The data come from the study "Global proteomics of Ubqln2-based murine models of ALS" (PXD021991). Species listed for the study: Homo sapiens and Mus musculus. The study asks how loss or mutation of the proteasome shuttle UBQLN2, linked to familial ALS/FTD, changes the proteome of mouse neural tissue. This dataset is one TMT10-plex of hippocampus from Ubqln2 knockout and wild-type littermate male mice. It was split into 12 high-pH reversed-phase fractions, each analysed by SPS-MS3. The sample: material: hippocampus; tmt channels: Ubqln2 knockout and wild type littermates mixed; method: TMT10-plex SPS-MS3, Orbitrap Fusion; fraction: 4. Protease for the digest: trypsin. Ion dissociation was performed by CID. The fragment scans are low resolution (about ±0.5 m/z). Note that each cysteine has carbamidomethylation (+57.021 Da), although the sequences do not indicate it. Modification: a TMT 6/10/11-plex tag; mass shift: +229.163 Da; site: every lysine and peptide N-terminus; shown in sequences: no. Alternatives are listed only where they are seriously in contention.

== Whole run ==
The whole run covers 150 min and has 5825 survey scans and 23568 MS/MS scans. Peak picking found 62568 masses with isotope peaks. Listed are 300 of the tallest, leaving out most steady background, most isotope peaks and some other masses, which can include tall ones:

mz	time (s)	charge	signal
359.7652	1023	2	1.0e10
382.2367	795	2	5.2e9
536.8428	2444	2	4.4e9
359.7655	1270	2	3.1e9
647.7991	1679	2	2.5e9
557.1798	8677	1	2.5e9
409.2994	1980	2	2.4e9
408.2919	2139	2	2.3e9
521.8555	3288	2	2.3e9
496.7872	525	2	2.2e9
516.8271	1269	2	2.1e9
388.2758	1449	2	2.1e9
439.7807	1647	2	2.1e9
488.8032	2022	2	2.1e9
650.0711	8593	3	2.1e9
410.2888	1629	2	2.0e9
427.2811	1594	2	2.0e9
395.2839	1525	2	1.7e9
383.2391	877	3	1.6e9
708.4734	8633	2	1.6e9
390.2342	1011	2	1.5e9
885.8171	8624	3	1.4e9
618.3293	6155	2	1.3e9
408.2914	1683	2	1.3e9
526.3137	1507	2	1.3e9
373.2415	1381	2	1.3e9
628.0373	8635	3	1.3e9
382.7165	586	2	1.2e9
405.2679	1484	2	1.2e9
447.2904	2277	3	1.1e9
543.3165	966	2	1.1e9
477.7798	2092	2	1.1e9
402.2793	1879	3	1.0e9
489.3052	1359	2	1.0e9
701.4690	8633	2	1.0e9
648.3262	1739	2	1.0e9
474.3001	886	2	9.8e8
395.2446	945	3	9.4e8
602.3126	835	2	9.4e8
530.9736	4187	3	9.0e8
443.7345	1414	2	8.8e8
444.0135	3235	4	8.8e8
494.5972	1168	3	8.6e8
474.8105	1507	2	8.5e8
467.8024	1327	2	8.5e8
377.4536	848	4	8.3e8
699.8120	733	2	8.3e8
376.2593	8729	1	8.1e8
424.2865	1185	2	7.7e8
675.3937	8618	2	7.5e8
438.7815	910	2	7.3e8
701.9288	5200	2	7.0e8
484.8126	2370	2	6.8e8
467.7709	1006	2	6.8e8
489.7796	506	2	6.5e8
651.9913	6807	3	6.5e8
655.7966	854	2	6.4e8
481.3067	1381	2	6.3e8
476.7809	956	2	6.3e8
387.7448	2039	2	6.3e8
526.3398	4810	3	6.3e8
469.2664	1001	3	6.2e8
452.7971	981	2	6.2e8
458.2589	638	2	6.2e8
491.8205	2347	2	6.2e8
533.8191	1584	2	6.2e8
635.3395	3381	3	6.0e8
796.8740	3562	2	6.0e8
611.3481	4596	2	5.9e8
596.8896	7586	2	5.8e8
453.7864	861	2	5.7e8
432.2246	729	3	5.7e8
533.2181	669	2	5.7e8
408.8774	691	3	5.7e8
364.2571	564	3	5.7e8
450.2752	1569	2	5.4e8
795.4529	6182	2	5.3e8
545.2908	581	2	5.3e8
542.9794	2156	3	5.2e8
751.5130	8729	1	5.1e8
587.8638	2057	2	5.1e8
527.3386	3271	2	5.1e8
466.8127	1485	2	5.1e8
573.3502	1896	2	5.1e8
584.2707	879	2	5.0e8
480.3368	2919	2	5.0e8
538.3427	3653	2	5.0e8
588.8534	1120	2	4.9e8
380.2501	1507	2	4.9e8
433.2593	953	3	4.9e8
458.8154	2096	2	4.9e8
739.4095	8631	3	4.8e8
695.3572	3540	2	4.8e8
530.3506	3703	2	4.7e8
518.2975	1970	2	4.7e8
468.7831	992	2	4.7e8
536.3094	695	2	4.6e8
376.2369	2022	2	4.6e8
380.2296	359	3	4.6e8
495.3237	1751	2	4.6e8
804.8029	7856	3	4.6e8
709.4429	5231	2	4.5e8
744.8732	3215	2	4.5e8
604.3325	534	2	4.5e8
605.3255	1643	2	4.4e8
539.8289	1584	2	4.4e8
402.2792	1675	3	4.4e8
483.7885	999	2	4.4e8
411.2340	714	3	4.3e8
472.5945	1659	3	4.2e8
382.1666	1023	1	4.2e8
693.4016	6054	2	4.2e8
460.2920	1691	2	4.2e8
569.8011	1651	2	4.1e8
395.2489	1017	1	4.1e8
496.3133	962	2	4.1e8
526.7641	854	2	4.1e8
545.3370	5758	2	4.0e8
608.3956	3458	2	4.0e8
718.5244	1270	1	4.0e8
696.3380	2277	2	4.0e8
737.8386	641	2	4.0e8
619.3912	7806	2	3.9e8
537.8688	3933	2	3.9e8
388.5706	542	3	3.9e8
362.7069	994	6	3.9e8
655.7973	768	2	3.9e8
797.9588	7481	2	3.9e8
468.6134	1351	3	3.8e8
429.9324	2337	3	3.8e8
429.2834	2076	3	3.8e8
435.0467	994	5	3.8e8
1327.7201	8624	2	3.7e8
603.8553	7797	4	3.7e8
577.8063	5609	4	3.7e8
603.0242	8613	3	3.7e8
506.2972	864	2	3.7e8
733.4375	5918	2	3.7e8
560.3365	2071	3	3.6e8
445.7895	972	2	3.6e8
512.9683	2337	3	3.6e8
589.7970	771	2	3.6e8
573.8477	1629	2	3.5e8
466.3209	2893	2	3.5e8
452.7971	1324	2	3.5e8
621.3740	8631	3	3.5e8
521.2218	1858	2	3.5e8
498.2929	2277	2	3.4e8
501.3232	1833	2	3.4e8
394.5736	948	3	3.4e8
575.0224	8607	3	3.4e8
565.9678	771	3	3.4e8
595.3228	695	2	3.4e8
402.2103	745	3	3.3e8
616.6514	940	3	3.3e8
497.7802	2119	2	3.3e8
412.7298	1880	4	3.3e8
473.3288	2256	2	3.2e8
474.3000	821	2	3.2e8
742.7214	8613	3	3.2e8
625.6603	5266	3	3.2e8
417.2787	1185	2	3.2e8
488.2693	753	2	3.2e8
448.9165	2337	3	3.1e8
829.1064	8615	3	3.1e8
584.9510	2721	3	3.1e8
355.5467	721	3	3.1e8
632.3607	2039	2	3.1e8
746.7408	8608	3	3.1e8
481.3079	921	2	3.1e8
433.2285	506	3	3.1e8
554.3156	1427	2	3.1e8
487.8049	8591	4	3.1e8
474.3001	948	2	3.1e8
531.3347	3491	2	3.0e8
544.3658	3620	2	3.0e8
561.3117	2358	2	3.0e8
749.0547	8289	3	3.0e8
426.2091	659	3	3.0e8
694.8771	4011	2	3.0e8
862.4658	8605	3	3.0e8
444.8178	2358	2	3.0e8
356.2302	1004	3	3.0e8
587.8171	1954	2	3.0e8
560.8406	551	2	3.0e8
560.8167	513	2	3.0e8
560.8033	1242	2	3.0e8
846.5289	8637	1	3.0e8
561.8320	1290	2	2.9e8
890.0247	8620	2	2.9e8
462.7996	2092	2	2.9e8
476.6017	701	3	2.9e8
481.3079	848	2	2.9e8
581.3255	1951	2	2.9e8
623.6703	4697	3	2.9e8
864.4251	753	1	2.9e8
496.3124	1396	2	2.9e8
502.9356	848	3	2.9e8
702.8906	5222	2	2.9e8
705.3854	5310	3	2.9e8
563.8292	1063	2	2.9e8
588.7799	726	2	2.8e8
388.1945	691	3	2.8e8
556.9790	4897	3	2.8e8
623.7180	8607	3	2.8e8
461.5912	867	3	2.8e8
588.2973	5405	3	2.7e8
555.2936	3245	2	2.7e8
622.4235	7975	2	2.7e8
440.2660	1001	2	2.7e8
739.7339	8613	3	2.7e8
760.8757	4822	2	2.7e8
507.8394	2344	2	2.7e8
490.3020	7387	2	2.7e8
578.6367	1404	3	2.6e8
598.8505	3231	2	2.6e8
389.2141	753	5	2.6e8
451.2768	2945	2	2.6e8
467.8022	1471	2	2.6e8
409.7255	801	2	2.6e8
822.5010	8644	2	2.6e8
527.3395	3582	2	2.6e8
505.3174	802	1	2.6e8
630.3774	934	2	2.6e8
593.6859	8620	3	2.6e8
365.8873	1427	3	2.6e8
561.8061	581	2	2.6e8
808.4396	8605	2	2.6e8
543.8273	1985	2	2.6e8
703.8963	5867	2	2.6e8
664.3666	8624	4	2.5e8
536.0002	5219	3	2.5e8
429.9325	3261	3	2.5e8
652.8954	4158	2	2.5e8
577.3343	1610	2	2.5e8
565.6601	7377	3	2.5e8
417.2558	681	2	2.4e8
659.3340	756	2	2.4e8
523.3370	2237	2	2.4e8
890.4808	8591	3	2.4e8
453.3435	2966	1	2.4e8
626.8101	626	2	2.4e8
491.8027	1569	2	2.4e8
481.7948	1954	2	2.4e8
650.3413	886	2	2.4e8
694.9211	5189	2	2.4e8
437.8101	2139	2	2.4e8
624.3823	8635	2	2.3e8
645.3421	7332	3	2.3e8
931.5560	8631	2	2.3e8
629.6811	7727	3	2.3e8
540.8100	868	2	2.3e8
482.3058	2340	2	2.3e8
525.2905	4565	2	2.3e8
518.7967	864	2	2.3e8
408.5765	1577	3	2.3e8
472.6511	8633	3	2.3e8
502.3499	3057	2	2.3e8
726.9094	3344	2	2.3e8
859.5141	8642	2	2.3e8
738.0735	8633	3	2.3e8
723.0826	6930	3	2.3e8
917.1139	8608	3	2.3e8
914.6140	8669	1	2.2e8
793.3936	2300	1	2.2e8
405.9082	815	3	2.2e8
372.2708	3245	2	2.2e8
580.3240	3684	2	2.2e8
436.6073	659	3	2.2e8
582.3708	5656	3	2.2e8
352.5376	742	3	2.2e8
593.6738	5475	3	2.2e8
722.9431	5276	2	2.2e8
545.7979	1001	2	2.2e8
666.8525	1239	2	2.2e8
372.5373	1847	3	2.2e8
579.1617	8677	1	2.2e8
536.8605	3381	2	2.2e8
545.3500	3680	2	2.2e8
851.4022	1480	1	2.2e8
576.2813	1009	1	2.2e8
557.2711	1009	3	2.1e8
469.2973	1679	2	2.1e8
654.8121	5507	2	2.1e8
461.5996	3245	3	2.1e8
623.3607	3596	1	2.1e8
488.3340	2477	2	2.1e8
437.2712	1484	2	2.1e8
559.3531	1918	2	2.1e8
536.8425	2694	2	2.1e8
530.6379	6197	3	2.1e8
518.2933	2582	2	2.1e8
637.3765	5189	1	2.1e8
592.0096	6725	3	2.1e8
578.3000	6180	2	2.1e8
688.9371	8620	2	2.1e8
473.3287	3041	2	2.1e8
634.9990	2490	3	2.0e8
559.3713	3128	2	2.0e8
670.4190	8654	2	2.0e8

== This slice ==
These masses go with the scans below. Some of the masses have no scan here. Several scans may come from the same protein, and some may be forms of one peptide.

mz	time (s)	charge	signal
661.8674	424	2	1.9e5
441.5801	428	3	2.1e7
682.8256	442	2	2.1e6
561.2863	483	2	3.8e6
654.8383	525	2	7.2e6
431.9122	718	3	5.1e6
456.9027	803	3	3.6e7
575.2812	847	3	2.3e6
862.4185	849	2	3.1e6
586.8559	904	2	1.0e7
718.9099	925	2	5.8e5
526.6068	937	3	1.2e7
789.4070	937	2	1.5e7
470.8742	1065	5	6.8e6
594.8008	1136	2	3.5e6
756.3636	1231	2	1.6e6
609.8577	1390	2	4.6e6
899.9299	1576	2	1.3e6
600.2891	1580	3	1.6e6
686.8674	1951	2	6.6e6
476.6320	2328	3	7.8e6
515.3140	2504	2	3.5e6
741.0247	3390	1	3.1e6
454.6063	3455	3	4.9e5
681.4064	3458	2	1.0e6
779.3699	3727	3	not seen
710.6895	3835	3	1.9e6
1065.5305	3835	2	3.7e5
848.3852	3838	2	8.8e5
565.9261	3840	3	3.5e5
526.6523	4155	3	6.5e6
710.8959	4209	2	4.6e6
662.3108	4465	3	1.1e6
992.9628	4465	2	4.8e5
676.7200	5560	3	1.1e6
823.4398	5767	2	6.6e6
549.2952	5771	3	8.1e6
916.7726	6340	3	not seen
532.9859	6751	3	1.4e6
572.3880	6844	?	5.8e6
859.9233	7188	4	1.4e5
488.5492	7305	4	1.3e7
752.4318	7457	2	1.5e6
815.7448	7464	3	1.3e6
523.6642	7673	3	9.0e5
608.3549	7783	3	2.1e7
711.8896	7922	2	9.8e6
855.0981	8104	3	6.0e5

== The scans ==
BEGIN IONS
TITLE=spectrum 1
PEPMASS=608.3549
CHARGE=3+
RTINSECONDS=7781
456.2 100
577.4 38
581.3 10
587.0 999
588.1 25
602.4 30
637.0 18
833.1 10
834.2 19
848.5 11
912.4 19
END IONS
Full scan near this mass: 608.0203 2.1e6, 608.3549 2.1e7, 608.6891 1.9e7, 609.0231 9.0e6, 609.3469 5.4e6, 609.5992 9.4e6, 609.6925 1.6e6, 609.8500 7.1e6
Best match: not identified

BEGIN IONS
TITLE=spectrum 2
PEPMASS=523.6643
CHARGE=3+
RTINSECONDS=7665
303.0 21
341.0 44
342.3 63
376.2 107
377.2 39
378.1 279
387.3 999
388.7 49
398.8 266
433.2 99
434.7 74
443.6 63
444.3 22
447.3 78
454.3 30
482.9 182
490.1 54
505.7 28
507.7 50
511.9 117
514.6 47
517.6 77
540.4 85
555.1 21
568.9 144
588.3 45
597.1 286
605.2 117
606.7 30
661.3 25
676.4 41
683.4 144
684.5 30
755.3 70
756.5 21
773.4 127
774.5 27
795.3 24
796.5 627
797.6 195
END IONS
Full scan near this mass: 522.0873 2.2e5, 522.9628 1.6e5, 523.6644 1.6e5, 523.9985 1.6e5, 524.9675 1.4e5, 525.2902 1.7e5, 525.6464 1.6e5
Best match: VIIQLPAN[Deamidated]GGK
Conf.: 99%
Annotated peaks: 376.2 [y1] | 433.2 [y2] | 605.2 [y4] | 676.4 [y5] | 773.4 [y6] | 387.3 [y6^2] | 443.6 [y7^2] | 507.7 [y8^2] | 683.4 [b4] | 796.5 [b5] | 398.8 [b5^2] | 447.3 [b6^2] | 482.9 [b7^2] | 540.4 [b8^2] | 568.9 [b9^2] | 597.1 [b10^2] | 377.2 [y1 13C] | 684.5 [b4 13C] | 774.5 [y6 13C] | 797.6 [b5 13C]

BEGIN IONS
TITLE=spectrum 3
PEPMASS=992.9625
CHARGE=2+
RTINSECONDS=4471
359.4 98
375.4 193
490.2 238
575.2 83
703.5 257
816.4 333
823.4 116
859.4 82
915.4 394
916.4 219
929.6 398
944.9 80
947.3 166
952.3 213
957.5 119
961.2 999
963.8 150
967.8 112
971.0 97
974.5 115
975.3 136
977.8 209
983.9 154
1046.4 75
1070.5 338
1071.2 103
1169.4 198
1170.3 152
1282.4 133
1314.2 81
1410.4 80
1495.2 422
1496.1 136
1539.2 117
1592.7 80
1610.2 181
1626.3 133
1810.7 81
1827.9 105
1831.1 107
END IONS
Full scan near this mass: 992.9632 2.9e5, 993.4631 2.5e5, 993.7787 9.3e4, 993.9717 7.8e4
Best match: ESEQLVSCSMDDTVR
Conf.: 99%
Annotated peaks: 375.4 [y3] | 490.2 [y4] | 823.4 [y7] | 1070.5 [y9] | 1169.4 [y10] | 1282.4 [y11] | 1410.4 [y12] | 359.4 [b1] | 575.2 [b3] | 703.5 [b4] | 816.4 [b5] | 915.4 [b6] | 1810.7 [b14] | 1592.7 [b12-H2O] | 974.5 [a7] | 983.9 [precursor-H2O^2] | 916.4 [b6 13C] | 1170.3 [y10 13C]

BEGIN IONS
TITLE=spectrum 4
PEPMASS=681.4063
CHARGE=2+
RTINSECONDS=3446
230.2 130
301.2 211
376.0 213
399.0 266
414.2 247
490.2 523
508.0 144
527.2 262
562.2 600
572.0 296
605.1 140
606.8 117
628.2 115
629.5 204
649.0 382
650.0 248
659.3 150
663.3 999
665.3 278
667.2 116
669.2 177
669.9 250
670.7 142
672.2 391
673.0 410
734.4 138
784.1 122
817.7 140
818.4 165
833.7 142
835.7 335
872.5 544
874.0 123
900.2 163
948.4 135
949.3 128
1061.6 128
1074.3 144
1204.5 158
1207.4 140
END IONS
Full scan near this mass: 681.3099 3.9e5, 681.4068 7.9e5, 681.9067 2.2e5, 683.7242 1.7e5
Best match: AIITEDNK
Conf.: 99%
Annotated peaks: 376.0 [y1] | 490.2 [y2] | 605.1 [y3] | 734.4 [y4] | 835.7 [y5] | 948.4 [y6] | 1061.6 [y7] | 301.2 [b1] | 414.2 [b2] | 527.2 [b3] | 628.2 [b4] | 872.5 [b6] | 818.4 [y5-NH3] | 672.2 [precursor-H2O^2]

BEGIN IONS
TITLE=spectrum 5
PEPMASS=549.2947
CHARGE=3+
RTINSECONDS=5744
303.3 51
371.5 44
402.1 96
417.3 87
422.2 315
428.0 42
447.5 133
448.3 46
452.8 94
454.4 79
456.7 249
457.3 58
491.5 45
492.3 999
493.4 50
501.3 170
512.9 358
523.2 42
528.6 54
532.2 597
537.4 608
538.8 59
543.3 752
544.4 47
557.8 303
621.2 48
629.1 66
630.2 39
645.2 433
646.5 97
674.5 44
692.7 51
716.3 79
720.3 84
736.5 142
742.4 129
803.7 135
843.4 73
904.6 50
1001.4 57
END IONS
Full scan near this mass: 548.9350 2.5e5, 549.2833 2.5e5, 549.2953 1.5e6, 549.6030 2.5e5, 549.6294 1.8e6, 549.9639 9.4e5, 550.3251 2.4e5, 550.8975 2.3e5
Best match: GDIGGLTSALDNQR
Conf.: 99%
Annotated peaks: 303.3 [y2] | 417.3 [y3] | 532.2 [y4] | 645.2 [y5] | 716.3 [y6] | 904.6 [y8] | 452.8 [y8^2] | 629.1 [b5] | 742.4 [b6] | 843.4 [b7] | 422.2 [b7^2] | 1001.4 [b9] | 501.3 [b9^2] | 557.8 [b10^2] | 736.5 [b13^2] | 456.7 [b8-H2O^2] | 492.3 [b9-H2O^2] | 402.1 [b2 or y7^2] | 543.3 [precursor-H2O^3]

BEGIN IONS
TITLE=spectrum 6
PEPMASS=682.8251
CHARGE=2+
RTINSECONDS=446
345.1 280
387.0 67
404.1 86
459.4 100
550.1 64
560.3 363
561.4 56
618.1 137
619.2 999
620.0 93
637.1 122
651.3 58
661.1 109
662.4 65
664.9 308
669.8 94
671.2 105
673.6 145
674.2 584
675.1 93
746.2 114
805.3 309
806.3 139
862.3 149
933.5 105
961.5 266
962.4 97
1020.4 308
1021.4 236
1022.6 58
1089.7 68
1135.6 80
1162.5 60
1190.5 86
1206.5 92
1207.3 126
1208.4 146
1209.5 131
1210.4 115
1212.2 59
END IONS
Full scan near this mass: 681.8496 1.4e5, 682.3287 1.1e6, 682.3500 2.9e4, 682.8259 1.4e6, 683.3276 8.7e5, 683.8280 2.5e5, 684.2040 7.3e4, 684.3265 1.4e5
Best match: DNCGEGVQTR
Conf.: 99%
Annotated peaks: 404.1 [y3] | 560.3 [y5] | 746.2 [y7] | 1020.4 [y9] | 345.1 [b1] | 459.4 [b2] | 619.2 [b3] | 805.3 [b5] | 862.3 [b6] | 961.5 [b7] | 1089.7 [b8] | 1190.5 [b9] | 387.0 [y3-NH3] | 671.2 [y6-H2O] | 1162.5 [a9] | 673.6 [precursor-H2O^2] | 561.4 [y5 13C] | 620.0 [b3 13C] | 806.3 [b5 13C] | 962.4 [b7 13C] | 1021.4 [y9 13C]

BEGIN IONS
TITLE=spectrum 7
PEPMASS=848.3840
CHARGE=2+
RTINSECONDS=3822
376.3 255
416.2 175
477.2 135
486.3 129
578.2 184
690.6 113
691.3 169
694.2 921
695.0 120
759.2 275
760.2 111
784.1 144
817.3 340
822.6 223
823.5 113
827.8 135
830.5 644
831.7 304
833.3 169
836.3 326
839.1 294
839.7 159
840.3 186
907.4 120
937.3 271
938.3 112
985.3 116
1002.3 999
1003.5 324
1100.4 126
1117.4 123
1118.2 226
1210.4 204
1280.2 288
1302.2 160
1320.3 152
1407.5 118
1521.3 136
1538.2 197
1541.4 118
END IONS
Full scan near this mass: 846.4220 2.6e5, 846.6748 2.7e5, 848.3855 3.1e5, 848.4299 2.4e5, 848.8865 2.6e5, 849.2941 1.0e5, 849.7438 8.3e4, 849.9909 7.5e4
Best match: WYDNEYGYSNR
Conf.: 99%
Annotated peaks: 376.3 [y3] | 759.2 [y6] | 1002.3 [y8] | 1117.4 [y9] | 1280.2 [y10] | 416.2 [b1] | 694.2 [b3] | 937.3 [b5] | 1100.4 [b6] | 1320.3 [b8] | 1407.5 [b9] | 1521.3 [b10] | 578.2 [y5-H2O] | 985.3 [y8-NH3] | 839.1 [precursor-H2O^2] | 695.0 [b3 13C] | 760.2 [y6 13C] | 938.3 [b5 13C] | 1003.5 [y8 13C]

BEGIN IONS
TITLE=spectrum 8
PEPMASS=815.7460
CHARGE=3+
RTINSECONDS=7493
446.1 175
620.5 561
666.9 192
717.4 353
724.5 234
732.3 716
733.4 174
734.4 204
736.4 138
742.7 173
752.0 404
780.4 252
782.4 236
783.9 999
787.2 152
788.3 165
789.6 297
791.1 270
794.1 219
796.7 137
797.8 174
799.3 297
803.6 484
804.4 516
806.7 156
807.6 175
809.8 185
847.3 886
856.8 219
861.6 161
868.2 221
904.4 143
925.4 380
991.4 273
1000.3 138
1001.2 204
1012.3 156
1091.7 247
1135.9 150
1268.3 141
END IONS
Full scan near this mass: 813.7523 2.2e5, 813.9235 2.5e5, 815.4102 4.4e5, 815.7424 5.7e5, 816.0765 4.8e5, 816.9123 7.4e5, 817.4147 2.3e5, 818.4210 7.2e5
Best match: SSSQIPEGFGLTSGGSN[Deamidated]YSLAR
Conf.: 80%
Could also be: something else (20%)
Annotated peaks: 446.1 [y4] | 724.5 [y6] | 868.2 [y8] | 925.4 [y9] | 1012.3 [y10] | 732.3 [b5] | 666.9 [b11^2] | 717.4 [b12^2] | 789.6 [b14^2] | 861.6 [b16^2] | 1000.3 [b18^2] | 1135.9 [b21^2] | 752.0 [b13-H2O^2] | 780.4 [b14-H2O^2] | 991.4 [b18-H2O^2] | 1091.7 [b20-H2O^2] | 809.8 [precursor-H2O^3] | 733.4 [b5 13C]

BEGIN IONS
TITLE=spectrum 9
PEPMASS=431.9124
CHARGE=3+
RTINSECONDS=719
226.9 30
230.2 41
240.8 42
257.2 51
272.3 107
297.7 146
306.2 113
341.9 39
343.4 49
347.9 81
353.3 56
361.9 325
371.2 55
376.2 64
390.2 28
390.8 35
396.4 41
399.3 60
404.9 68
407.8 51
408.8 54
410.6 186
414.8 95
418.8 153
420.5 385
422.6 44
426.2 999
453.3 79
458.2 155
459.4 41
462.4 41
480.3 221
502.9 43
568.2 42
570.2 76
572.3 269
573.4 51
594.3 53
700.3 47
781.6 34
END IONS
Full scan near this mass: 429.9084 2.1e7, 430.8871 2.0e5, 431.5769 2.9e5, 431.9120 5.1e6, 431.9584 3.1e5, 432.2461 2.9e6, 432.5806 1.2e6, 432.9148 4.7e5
Best match: LHNQNSVPR
Conf.: 99%
Annotated peaks: 272.3 [y2] | 371.2 [y3] | 458.2 [y4] | 572.3 [y5] | 700.3 [y6] | 407.8 [y7^2] | 343.4 [b1] | 480.3 [b2] | 594.3 [b3] | 297.7 [b3^2] | 361.9 [b4^2] | 418.8 [b5^2] | 426.2 [precursor-H2O^3] | 459.4 [y4 13C] | 573.4 [y5 13C]

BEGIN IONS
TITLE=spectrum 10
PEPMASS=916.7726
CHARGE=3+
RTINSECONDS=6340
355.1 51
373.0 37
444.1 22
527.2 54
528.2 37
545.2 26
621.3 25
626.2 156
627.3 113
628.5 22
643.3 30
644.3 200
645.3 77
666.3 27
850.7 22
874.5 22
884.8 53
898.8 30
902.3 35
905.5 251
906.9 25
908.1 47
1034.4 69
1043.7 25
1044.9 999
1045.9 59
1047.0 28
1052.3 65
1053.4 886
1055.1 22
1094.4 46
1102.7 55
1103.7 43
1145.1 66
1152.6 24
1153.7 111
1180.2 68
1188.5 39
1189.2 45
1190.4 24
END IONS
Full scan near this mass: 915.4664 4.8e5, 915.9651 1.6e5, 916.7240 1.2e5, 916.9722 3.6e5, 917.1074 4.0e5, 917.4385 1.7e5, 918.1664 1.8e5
Best match: no confident match

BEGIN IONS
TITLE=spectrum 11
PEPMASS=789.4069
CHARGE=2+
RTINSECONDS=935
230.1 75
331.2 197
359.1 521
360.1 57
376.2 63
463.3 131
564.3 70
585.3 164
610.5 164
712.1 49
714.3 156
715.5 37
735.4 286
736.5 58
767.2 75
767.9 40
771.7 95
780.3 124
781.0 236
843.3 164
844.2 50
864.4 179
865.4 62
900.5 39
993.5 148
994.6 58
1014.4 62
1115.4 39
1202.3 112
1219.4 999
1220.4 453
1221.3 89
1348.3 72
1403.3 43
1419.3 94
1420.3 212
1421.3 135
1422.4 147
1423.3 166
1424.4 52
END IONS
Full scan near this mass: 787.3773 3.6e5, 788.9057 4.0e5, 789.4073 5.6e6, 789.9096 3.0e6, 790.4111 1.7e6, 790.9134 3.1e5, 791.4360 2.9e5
Best match: EPEEEGNTSK
Conf.: 99%
Annotated peaks: 376.2 [y1] | 463.3 [y2] | 564.3 [y3] | 735.4 [y5] | 864.4 [y6] | 993.5 [y7] | 1219.4 [y9] | 610.5 [y9^2] | 359.1 [b1] | 585.3 [b3] | 714.3 [b4] | 843.3 [b5] | 900.5 [b6] | 1014.4 [b7] | 1115.4 [b8] | 1202.3 [b9] | 331.2 [a1] | 780.3 [precursor-H2O^2] | 360.1 [b1 13C] | 736.5 [y5 13C] | 844.2 [b5 13C] | 865.4 [y6 13C] | 994.6 [y7 13C] | 1220.4 [y9 13C]

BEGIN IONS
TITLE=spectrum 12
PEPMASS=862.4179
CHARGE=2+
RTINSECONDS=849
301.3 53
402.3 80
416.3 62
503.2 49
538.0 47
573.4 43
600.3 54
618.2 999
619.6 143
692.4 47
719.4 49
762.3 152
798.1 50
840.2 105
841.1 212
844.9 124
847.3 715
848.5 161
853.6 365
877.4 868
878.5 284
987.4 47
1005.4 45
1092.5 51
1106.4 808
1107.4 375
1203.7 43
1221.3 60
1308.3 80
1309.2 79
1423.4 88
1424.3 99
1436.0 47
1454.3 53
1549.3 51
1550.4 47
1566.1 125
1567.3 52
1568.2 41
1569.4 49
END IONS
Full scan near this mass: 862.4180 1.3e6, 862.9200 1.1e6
Best match: ATTDGGDGTSSEQIR
Conf.: 99%
Annotated peaks: 416.3 [y3] | 719.4 [y6] | 877.4 [y8] | 1106.4 [y11] | 1221.3 [y12] | 1423.4 [y14] | 301.3 [b1] | 402.3 [b2] | 503.2 [b3] | 618.2 [b4] | 847.3 [b7] | 1005.4 [b9] | 1092.5 [b10] | 1308.3 [b12] | 600.3 [b4-H2O] | 987.4 [b9-H2O] | 853.6 [precursor-H2O^2] | 848.5 [b7 13C] | 878.5 [y8 13C] | 1107.4 [y11 13C] | 1309.2 [b12 13C]

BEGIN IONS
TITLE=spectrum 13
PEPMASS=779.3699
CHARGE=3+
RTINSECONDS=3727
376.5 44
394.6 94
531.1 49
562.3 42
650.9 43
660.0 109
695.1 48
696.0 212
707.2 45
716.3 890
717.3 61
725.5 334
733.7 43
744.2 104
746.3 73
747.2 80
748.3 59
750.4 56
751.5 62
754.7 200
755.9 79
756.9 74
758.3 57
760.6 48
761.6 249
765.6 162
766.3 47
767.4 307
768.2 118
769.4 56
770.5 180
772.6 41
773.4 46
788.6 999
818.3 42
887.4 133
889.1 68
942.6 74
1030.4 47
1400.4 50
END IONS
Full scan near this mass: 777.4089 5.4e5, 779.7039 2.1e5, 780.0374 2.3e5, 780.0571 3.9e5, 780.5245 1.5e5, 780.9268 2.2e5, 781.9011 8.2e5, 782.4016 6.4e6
Best match: GDEETGPCSSSLVPEGTGATR
Conf.: 90%
Annotated peaks: 562.3 [y6] | 394.6 [y8^2] | 887.4 [y9] | 761.6 [b5] | 818.3 [b6] | 725.5 [b12^2] | 770.5 [y8-H2O] | 660.0 [b11-H2O^2] | 716.3 [b12-H2O^2] | 788.6 [y8 or y16^2] | 773.4 [precursor-H2O^3]

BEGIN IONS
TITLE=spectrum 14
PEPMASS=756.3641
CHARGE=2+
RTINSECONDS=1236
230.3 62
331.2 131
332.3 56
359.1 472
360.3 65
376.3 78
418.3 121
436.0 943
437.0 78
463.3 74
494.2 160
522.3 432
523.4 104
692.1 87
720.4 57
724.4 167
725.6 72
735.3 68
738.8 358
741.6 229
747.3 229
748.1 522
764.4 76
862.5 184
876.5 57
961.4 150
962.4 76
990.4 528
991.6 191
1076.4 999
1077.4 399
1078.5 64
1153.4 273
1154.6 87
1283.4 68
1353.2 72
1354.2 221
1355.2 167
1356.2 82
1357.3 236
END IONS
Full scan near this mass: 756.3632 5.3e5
Best match: EYPENVDSSSR
Conf.: 99%
Annotated peaks: 436.0 [y4] | 764.4 [y7] | 990.4 [y9] | 1153.4 [y10] | 359.1 [b1] | 522.3 [b2] | 862.5 [b5] | 961.4 [b6] | 1076.4 [b7] | 331.2 [a1] | 494.2 [a2] | 720.4 [a4] | 360.3 [b1 13C] | 437.0 [y4 13C] | 523.4 [b2 13C] | 962.4 [b6 13C] | 991.6 [y9 13C] | 1077.4 [b7 13C] | 1154.6 [y10 13C]

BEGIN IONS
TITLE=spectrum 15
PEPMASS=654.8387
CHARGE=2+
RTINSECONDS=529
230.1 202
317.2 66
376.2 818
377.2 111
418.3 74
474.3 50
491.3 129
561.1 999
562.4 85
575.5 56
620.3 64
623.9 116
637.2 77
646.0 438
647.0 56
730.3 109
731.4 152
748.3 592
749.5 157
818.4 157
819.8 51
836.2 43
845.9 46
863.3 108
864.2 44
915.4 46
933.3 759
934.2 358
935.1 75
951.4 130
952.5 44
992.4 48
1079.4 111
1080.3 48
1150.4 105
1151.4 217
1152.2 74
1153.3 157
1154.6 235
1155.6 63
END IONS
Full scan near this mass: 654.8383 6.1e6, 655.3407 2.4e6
Best match: SEDQEDK
Conf.: 99%
Annotated peaks: 376.2 [y1] | 491.3 [y2] | 620.3 [y3] | 748.3 [y4] | 863.3 [y5] | 992.4 [y6] | 317.2 [b1] | 561.1 [b3] | 818.4 [b5] | 933.3 [b6] | 474.3 [y2-NH3] | 730.3 [y4-H2O] | 731.4 [y4-NH3] | 915.4 [b6-H2O] | 418.3 [a2] | 646.0 [precursor-H2O^2] | 377.2 [y1 13C] | 749.5 [y4 13C] | 864.2 [y5 13C] | 934.2 [b6 13C]

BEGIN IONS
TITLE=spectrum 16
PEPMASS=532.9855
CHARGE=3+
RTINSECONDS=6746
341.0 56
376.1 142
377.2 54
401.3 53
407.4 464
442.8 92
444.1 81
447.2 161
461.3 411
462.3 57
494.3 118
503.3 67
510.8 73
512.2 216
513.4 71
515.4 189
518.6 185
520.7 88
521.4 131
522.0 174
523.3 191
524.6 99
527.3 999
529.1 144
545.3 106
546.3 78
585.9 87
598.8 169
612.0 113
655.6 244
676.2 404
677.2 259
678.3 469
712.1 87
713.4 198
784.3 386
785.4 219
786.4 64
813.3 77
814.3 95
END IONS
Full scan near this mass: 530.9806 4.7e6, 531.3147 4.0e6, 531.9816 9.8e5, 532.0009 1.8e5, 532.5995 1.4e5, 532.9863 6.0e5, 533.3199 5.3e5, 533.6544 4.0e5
Best match: TITPAAHFQLLR
Conf.: 99%
Annotated peaks: 401.3 [y3] | 529.1 [y4] | 676.2 [y5] | 813.3 [y6] | 407.4 [y6^2] | 442.8 [y7^2] | 444.1 [b2] | 545.3 [b3] | 713.4 [b5] | 784.3 [b6] | 461.3 [b7^2] | 598.8 [b9^2] | 655.6 [b10^2] | 712.1 [b11^2] | 512.2 [y4-NH3] | 513.4 [y4-NH3 13C] | 785.4 [b6 13C]

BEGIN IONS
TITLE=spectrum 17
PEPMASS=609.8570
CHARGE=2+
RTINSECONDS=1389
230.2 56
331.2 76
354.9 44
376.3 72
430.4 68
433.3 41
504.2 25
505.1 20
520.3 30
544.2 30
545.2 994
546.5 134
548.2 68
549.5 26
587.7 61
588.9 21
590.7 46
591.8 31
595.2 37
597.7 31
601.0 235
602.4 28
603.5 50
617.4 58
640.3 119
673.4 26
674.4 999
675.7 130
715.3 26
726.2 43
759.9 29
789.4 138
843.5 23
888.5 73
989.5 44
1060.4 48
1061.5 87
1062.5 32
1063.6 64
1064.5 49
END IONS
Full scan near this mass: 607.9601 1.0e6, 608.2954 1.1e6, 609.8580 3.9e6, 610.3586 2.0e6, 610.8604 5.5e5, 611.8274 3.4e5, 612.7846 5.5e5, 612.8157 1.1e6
Best match: TVDGPSGK
Conf.: 99%
Annotated peaks: 376.3 [y1] | 433.3 [y2] | 520.3 [y3] | 617.4 [y4] | 674.4 [y5] | 789.4 [y6] | 888.5 [y7] | 331.2 [b1] | 430.4 [b2] | 545.2 [b3] | 602.4 [b4] | 843.5 [b7] | 601.0 [precursor-H2O^2]

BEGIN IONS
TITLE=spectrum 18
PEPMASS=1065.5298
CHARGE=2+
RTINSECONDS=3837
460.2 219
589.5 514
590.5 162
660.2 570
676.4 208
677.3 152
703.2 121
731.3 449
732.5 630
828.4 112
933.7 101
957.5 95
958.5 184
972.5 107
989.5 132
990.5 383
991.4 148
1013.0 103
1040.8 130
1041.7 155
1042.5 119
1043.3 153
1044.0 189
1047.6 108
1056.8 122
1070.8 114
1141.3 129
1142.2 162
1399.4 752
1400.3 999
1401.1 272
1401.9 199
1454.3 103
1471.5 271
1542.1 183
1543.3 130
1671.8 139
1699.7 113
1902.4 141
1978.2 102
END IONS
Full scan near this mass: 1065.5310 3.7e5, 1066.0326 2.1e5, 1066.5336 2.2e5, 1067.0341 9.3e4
Best match: TEEAAPEIAPSEVSGGGGSR
Conf.: 90%
Annotated peaks: 676.4 [y8] | 989.5 [y11] | 1399.4 [y15] | 460.2 [b2] | 589.5 [b3] | 660.2 [b4] | 731.3 [b5] | 828.4 [b6] | 957.5 [b7] | 1070.8 [b8] | 1141.3 [b9] | 972.5 [y11-NH3] | 703.2 [a5] | 1042.5 [a8 or y12-H2O] | 1056.8 [precursor-H2O^2] | 590.5 [b3 13C]

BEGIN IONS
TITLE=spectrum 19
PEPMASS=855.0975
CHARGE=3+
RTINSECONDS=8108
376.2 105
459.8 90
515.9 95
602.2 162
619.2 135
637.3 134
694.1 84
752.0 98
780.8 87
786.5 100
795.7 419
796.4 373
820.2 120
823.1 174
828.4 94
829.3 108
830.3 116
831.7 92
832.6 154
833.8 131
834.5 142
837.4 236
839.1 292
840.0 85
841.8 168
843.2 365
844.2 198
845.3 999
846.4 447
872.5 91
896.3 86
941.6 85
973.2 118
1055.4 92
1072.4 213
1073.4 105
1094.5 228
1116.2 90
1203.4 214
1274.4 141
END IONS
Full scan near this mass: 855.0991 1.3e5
Best match: VMPSDLSLMADNSQPENEK
Conf.: 99%
Annotated peaks: 376.2 [y1] | 619.2 [y3] | 845.3 [y5] | 872.5 [b6] | 1072.4 [b8] | 1203.4 [b9] | 1274.4 [b10] | 795.7 [b13^2] | 1094.5 [b18^2] | 837.4 [y13-H2O^2] | 602.2 [b9^2 or y3-NH3] | 973.2 [y6 or b16^2] | 1073.4 [b8 13C]

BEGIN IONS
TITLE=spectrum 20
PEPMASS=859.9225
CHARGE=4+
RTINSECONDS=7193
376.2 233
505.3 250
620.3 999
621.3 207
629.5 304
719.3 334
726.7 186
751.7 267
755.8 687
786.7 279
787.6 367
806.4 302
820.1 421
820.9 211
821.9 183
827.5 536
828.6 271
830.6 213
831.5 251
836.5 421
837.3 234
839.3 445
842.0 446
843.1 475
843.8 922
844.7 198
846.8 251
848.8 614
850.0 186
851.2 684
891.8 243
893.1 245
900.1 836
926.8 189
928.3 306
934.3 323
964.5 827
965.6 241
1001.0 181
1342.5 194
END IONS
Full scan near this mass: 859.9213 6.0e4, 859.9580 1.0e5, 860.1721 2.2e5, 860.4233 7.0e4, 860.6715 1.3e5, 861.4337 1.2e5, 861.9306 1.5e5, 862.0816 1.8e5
Best match: SQALGNQNSENEALLEGDDDTLSSVDEK
Conf.: 90%
Annotated peaks: 376.2 [y1] | 505.3 [y2] | 620.3 [y3] | 719.3 [y4] | 806.4 [y5] | 726.7 [y11^2] | 820.1 [y13^2] | 843.8 [b14^2] | 900.1 [b15^2] | 964.5 [b16^2] | 621.3 [y3 13C]

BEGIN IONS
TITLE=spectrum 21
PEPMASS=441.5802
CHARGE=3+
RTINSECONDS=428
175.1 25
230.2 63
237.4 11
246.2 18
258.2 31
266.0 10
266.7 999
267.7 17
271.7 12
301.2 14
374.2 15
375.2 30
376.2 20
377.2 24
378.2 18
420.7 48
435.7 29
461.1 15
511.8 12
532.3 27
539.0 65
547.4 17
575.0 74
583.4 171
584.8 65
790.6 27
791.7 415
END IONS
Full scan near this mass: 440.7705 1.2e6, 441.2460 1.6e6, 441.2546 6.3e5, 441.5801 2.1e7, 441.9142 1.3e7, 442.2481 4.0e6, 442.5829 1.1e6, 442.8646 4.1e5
Best match: ACASGDKR
Conf.: 98%
Annotated peaks: 175.1 [y1] | 791.7 [y5] | 575.0 [b7^2] | 266.7 [y2^2 or b3^2] | 435.7 [precursor-H2O^3]

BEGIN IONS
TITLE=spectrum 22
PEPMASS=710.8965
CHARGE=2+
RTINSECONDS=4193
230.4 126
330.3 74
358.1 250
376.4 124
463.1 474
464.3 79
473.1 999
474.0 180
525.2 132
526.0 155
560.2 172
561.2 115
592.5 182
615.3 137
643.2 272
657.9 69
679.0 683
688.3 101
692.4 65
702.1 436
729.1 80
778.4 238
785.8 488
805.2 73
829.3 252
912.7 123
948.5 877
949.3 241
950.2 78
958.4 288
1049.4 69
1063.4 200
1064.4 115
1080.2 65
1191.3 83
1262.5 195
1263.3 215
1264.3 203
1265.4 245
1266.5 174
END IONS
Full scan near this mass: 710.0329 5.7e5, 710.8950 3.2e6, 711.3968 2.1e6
Best match: QDGLWESK
Conf.: 99%
Annotated peaks: 376.4 [y1] | 463.1 [y2] | 592.5 [y3] | 778.4 [y4] | 948.5 [y6] | 1063.4 [y7] | 358.1 [b1] | 473.1 [b2] | 643.2 [b4] | 829.3 [b5] | 958.4 [b6] | 330.3 [a1] | 615.3 [a4] | 702.1 [precursor-H2O^2] | 464.3 [y2 13C] | 474.0 [b2 13C] | 949.3 [y6 13C] | 1064.4 [y7 13C]

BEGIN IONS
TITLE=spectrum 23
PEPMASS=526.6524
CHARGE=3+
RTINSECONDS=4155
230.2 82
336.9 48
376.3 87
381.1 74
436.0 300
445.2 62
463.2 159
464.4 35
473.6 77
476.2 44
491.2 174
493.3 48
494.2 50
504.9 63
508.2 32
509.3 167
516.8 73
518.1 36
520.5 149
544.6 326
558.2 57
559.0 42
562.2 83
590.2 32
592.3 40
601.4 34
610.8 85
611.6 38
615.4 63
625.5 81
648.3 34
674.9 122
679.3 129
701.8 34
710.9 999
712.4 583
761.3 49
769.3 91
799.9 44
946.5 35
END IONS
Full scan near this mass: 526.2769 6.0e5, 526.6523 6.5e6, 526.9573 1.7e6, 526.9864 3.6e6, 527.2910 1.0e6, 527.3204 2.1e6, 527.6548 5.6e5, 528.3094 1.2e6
Best match: VFRPGLSESK
Conf.: 99%
Annotated peaks: 376.3 [y1] | 463.2 [y2] | 592.3 [y3] | 679.3 [y4] | 946.5 [y7] | 625.5 [y9^2] | 476.2 [b2] | 445.2 [y2-H2O] | 615.4 [b3-NH3] | 712.4 [b4-NH3] | 769.3 [b5-NH3] | 464.4 [y2 13C]

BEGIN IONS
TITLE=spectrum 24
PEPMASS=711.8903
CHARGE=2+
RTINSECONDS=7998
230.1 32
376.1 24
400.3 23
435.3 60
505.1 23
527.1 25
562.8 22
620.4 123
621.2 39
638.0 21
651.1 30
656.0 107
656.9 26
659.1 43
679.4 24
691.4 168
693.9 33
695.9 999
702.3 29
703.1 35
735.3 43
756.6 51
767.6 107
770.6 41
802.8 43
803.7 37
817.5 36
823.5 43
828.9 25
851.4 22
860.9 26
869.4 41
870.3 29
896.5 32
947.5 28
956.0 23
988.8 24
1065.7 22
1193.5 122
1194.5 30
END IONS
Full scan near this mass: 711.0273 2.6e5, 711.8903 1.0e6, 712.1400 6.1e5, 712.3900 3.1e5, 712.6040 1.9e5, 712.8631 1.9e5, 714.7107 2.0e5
Best match: none found

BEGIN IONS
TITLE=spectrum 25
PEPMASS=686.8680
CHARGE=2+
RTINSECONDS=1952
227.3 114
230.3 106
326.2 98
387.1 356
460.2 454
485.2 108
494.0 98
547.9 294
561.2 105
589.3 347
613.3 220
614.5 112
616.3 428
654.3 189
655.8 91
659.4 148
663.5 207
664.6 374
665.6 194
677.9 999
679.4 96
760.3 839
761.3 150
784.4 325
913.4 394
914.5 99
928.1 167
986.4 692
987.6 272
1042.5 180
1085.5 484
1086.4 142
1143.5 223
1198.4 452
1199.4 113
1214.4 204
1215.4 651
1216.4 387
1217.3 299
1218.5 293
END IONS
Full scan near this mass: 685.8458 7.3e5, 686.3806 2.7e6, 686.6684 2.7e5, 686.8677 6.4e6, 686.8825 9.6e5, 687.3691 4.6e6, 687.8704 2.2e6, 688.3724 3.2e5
Best match: TEEGNPEVLR
Conf.: 99%
Annotated peaks: 387.1 [y3] | 613.3 [y5] | 784.4 [y7] | 913.4 [y8] | 1042.5 [y9] | 460.2 [b2] | 589.3 [b3] | 760.3 [b5] | 986.4 [b7] | 1085.5 [b8] | 1198.4 [b9] | 561.2 [a3] | 677.9 [precursor-H2O^2] | 761.3 [b5 13C] | 914.5 [y8 13C] | 987.6 [b7 13C] | 1086.4 [b8 13C] | 1199.4 [b9 13C]

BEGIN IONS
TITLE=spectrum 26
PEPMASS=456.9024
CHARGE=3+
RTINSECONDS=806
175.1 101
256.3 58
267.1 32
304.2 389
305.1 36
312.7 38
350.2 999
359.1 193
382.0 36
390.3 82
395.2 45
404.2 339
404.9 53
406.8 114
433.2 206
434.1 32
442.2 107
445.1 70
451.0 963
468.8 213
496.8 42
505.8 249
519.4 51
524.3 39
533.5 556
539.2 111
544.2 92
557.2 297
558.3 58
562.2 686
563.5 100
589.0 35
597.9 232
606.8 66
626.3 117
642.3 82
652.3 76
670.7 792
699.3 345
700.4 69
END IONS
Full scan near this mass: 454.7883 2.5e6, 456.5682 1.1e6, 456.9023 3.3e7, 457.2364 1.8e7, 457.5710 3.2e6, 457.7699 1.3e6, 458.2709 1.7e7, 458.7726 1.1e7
Best match: EPTIHEEER
Conf.: 99%
Annotated peaks: 175.1 [y1] | 304.2 [y2] | 433.2 [y3] | 562.2 [y4] | 699.3 [y5] | 350.2 [y5^2] | 406.8 [y6^2] | 505.8 [y8^2] | 359.1 [b1] | 557.2 [b3] | 404.2 [b5^2] | 468.8 [b6^2] | 533.5 [b7^2] | 597.9 [b8^2] | 544.2 [y4-H2O] | 496.8 [y8-H2O^2] | 539.2 [b3-H2O] | 395.2 [b5-H2O^2] | 524.3 [b7-H2O^2] | 451.0 [precursor-H2O^3] | 434.1 [y3 13C] | 558.3 [b3 13C] | 700.4 [y5 13C]

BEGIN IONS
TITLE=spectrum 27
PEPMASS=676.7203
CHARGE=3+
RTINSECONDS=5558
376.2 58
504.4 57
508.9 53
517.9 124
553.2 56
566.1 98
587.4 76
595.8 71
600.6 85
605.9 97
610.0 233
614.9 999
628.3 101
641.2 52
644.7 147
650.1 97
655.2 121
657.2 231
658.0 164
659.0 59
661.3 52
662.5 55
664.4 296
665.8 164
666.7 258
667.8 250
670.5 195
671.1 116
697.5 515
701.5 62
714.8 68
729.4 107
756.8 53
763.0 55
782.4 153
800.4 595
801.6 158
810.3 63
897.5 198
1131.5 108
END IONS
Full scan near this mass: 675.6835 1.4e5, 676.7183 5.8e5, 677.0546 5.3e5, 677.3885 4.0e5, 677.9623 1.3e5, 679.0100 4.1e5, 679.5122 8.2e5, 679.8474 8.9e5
Best match: VAVETAPPHSLPVTGAPR
Conf.: 99%
Annotated peaks: 697.5 [y7] | 517.9 [y10^2] | 614.9 [y12^2] | 650.1 [y13^2] | 628.3 [b4] | 729.4 [b5] | 800.4 [b6] | 610.0 [b10^2] | 666.7 [b11^2] | 714.8 [b12^2] | 508.9 [y10-H2O^2] | 605.9 [y12-H2O^2] | 782.4 [b6-H2O] | 657.2 [b11-H2O^2] | 566.1 [y11^2 or b9^2] | 897.5 [y9 or b7] | 1131.5 [y11 or b9] | 801.6 [b6 13C]

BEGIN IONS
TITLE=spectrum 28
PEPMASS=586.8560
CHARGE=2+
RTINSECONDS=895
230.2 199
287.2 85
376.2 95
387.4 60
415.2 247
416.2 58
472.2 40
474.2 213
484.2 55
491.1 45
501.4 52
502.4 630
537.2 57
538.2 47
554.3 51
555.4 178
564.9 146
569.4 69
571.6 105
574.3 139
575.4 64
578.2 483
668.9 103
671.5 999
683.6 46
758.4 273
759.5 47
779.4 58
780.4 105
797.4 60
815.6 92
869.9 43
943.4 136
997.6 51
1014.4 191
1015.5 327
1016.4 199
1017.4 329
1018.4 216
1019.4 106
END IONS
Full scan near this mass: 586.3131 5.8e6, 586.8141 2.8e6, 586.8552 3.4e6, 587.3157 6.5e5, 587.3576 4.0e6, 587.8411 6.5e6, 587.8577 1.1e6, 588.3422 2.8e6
Best match: GQSPPTK
Conf.: 98%
Annotated peaks: 376.2 [y1] | 574.3 [y3] | 671.5 [y4] | 758.4 [y5] | 287.2 [b1] | 415.2 [b2] | 502.4 [b3] | 797.4 [b6] | 484.2 [b3-H2O] | 779.4 [b6-H2O] | 780.4 [b6-NH3] | 387.4 [a2] | 474.2 [a3] | 578.2 [precursor-H2O^2] | 416.2 [b2 13C] | 575.4 [y3 13C] | 759.5 [y5 13C]

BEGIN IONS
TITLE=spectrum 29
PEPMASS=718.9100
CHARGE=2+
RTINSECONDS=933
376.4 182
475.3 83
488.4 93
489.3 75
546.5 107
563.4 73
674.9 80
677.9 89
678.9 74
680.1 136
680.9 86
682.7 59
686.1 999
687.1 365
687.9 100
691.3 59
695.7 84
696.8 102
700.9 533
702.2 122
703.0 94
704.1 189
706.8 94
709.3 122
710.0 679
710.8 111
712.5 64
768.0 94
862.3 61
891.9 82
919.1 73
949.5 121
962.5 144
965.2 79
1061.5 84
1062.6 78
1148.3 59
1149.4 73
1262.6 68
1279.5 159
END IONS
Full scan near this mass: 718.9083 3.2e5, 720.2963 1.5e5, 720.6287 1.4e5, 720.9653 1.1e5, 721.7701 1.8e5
Best match: SSAAGSSNAVK
Conf.: 55%
Could also be: something else (45%)
Annotated peaks: 376.4 [y1] | 1061.5 [b10] | 475.3 [b3 or y2] | 546.5 [y3 or b4] | 962.5 [y8 or b9] | 710.0 [precursor-H2O^2]

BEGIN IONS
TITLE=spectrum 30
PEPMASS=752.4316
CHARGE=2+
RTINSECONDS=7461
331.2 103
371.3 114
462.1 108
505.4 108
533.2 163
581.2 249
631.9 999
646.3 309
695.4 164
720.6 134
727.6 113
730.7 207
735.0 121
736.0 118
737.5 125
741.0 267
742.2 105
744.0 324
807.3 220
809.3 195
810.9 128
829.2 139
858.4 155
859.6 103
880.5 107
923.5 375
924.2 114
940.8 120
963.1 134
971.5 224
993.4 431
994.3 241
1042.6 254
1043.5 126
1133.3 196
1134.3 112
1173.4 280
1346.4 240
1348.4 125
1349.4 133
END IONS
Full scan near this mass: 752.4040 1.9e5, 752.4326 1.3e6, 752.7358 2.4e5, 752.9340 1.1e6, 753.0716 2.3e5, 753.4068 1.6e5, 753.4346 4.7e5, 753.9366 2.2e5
Best match: TMALYNPIPVR
Conf.: 99%
Annotated peaks: 371.3 [y3] | 581.2 [y5] | 695.4 [y6] | 858.4 [y7] | 971.5 [y8] | 1042.6 [y9] | 1173.4 [y10] | 331.2 [b1] | 462.1 [b2] | 533.2 [b3] | 646.3 [b4] | 809.3 [b5] | 923.5 [b6] | 505.4 [a3] | 859.6 [y7 13C] | 1043.5 [y9 13C]

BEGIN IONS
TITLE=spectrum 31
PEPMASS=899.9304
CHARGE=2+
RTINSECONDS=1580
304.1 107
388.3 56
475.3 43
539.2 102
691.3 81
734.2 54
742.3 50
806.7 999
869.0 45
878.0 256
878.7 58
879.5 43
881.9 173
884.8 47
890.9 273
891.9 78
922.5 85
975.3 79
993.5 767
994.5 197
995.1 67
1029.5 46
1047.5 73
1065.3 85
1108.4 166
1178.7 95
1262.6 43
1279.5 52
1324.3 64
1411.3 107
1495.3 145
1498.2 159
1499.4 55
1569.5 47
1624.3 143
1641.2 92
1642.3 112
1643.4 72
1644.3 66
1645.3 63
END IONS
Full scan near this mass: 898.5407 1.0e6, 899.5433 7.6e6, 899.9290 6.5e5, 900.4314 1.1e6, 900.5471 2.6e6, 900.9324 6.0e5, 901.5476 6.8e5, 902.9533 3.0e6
Best match: ASSSEDASTLTSEER
Conf.: 99%
Annotated peaks: 304.1 [y2] | 734.2 [y6] | 922.5 [y8] | 993.5 [y9] | 1108.4 [y10] | 1411.3 [y13] | 388.3 [b2] | 475.3 [b3] | 691.3 [b5] | 806.7 [b6] | 1065.3 [b9] | 1178.7 [b10] | 1279.5 [b11] | 1495.3 [b13] | 975.3 [y9-H2O] | 1047.5 [b9-H2O] | 1262.6 [b11-NH3] | 890.9 [precursor-H2O^2] | 994.5 [y9 13C]

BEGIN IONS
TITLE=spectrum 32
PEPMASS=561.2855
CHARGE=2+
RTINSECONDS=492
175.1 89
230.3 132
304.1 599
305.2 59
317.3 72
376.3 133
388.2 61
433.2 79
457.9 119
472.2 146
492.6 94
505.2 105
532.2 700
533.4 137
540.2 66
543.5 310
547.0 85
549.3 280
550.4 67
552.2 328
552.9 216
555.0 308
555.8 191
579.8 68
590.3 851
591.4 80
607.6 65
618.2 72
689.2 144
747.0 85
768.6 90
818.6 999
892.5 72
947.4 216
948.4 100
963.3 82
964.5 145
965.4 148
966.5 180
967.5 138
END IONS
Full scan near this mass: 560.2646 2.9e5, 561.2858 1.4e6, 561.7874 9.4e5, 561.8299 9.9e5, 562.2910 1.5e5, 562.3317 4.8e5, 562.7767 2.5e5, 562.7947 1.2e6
Best match: SASDVEER
Conf.: 99%
Annotated peaks: 175.1 [y1] | 304.1 [y2] | 433.2 [y3] | 532.2 [y4] | 317.3 [b1] | 388.2 [b2] | 590.3 [b4] | 689.2 [b5] | 818.6 [b6] | 947.4 [b7] | 552.2 [precursor-H2O^2] | 533.4 [y4 13C] | 591.4 [b4 13C] | 948.4 [b7 13C]

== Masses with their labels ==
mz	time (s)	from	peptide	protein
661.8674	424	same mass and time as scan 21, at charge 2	ACASGDKR	Wdr7
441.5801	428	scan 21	ACASGDKR	Wdr7
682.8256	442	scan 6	DNCGEGVQTR	Thsd7a
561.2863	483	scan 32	SASDVEER	Sos1
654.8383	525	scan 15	SEDQEDK	Sos1
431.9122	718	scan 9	LHNQNSVPR	Golga3
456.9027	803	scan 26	EPTIHEEER	Cacna1e
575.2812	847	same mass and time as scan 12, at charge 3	ATTDGGDGTSSEQIR	Cntn3
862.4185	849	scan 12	ATTDGGDGTSSEQIR	Cntn3
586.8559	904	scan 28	GQSPPTK	Mink1
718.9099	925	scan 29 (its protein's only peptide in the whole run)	SSAAGSSNAVK (uncertain)	Rabl3, if the peptide is right (rests on one peptide)
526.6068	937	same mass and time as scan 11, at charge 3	EPEEEGNTSK	Rab3gap2
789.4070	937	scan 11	EPEEEGNTSK	Rab3gap2
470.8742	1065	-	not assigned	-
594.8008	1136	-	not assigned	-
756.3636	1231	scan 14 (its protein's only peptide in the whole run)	EYPENVDSSSR	Cntnap5c (rests on one peptide)
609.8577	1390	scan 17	TVDGPSGK	Gapdh
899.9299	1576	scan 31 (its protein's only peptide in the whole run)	ASSSEDASTLTSEER	Lztr1 (rests on one peptide)
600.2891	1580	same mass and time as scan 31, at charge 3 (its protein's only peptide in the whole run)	ASSSEDASTLTSEER	Lztr1 (rests on one peptide)
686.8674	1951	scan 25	TEEGNPEVLR	Sos1
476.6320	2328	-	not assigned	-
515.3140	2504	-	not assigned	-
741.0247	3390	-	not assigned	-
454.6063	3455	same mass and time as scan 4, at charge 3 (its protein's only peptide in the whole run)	AIITEDNK	Phlpp2 (rests on one peptide)
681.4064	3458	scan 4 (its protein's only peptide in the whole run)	AIITEDNK	Phlpp2 (rests on one peptide)
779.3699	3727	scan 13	GDEETGPCSSSLVPEGTGATR	Lrba
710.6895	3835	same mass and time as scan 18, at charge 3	TEEAAPEIAPSEVSGGGGSR	Cntn3
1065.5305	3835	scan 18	TEEAAPEIAPSEVSGGGGSR	Cntn3
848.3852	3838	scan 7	WYDNEYGYSNR	Gapdh (or a close relative)
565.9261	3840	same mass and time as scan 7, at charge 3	WYDNEYGYSNR	Gapdh (or a close relative)
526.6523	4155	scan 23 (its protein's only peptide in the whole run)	VFRPGLSESK	Hspa13 (rests on one peptide)
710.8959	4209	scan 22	QDGLWESK	Golga3
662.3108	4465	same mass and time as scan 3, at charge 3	ESEQLVSCSMDDTVR	Wdr1
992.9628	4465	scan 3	ESEQLVSCSMDDTVR	Wdr1
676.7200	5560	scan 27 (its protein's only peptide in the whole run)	VAVETAPPHSLPVTGAPR	Radil (rests on one peptide)
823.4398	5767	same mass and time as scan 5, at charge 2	GDIGGLTSALDNQR	Cacna1e
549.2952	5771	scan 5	GDIGGLTSALDNQR	Cacna1e
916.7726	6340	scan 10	not assigned	-
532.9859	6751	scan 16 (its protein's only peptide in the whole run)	TITPAAHFQLLR	Ep400 (rests on one peptide)
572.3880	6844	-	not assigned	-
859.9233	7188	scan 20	SQALGNQNSENEALLEGDDDTLSSVDEK	Lrba
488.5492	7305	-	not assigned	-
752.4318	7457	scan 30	TMALYNPIPVR	Cacna1e (or a close relative)
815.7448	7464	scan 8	SSSQIPEGFGLTSGGSN[Deamidated]YSLAR (uncertain)	Wdr7, if the peptide is right
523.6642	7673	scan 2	VIIQLPAN[Deamidated]GGK	Thsd7a
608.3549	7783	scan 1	not assigned	-
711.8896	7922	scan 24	not assigned	-
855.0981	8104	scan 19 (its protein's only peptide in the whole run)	VMPSDLSLMADNSQPENEK	Foxk2 (rests on one peptide)

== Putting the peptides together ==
- Scans 2 and 6: 2 peptides of Thrombospondin type-1 domain-containing protein 7A (Thsd7a, Q69ZU6). These scans cover residues 791-801 and 1105-1114 of its 1645 residues.
- Scans 5, 26 and 30: 3 peptides of Voltage-dependent R-type calcium channel subunit alpha-1E (Cacna1e, Q61290). These scans cover residues 50-60, 859-872 and 971-979 of its 2272 residues. 1 of the peptides could also come from a close relative.
- Scans 7 and 17: 2 peptides of Glyceraldehyde-3-phosphate dehydrogenase (Gapdh, P16858). These scans cover residues 185-192 and 311-321 of its 333 residues. 1 of the peptides could also come from a close relative.
- Scans 9 and 22: 2 peptides of Golgin subfamily A member 3 (Golga3, P55937). These scans cover residues 8-15 and 1474-1482 of its 1487 residues.
- Scans 12 and 18: 2 peptides of Contactin-3 (Cntn3, Q07409). These scans cover residues 695-714 and 976-990 of its 1028 residues.
- Scans 13 and 20: 2 peptides of Lipopolysaccharide-responsive and beige-like anchor protein (Lrba, Q9ESE1). These scans cover residues 943-963 and 2035-2062 of its 2856 residues.
- Scans 15, 25 and 32: 3 peptides of Son of sevenless homolog 1 (Sos1, Q62245). These scans cover residues 66-73, 364-370 and 940-949 of its 1319 residues.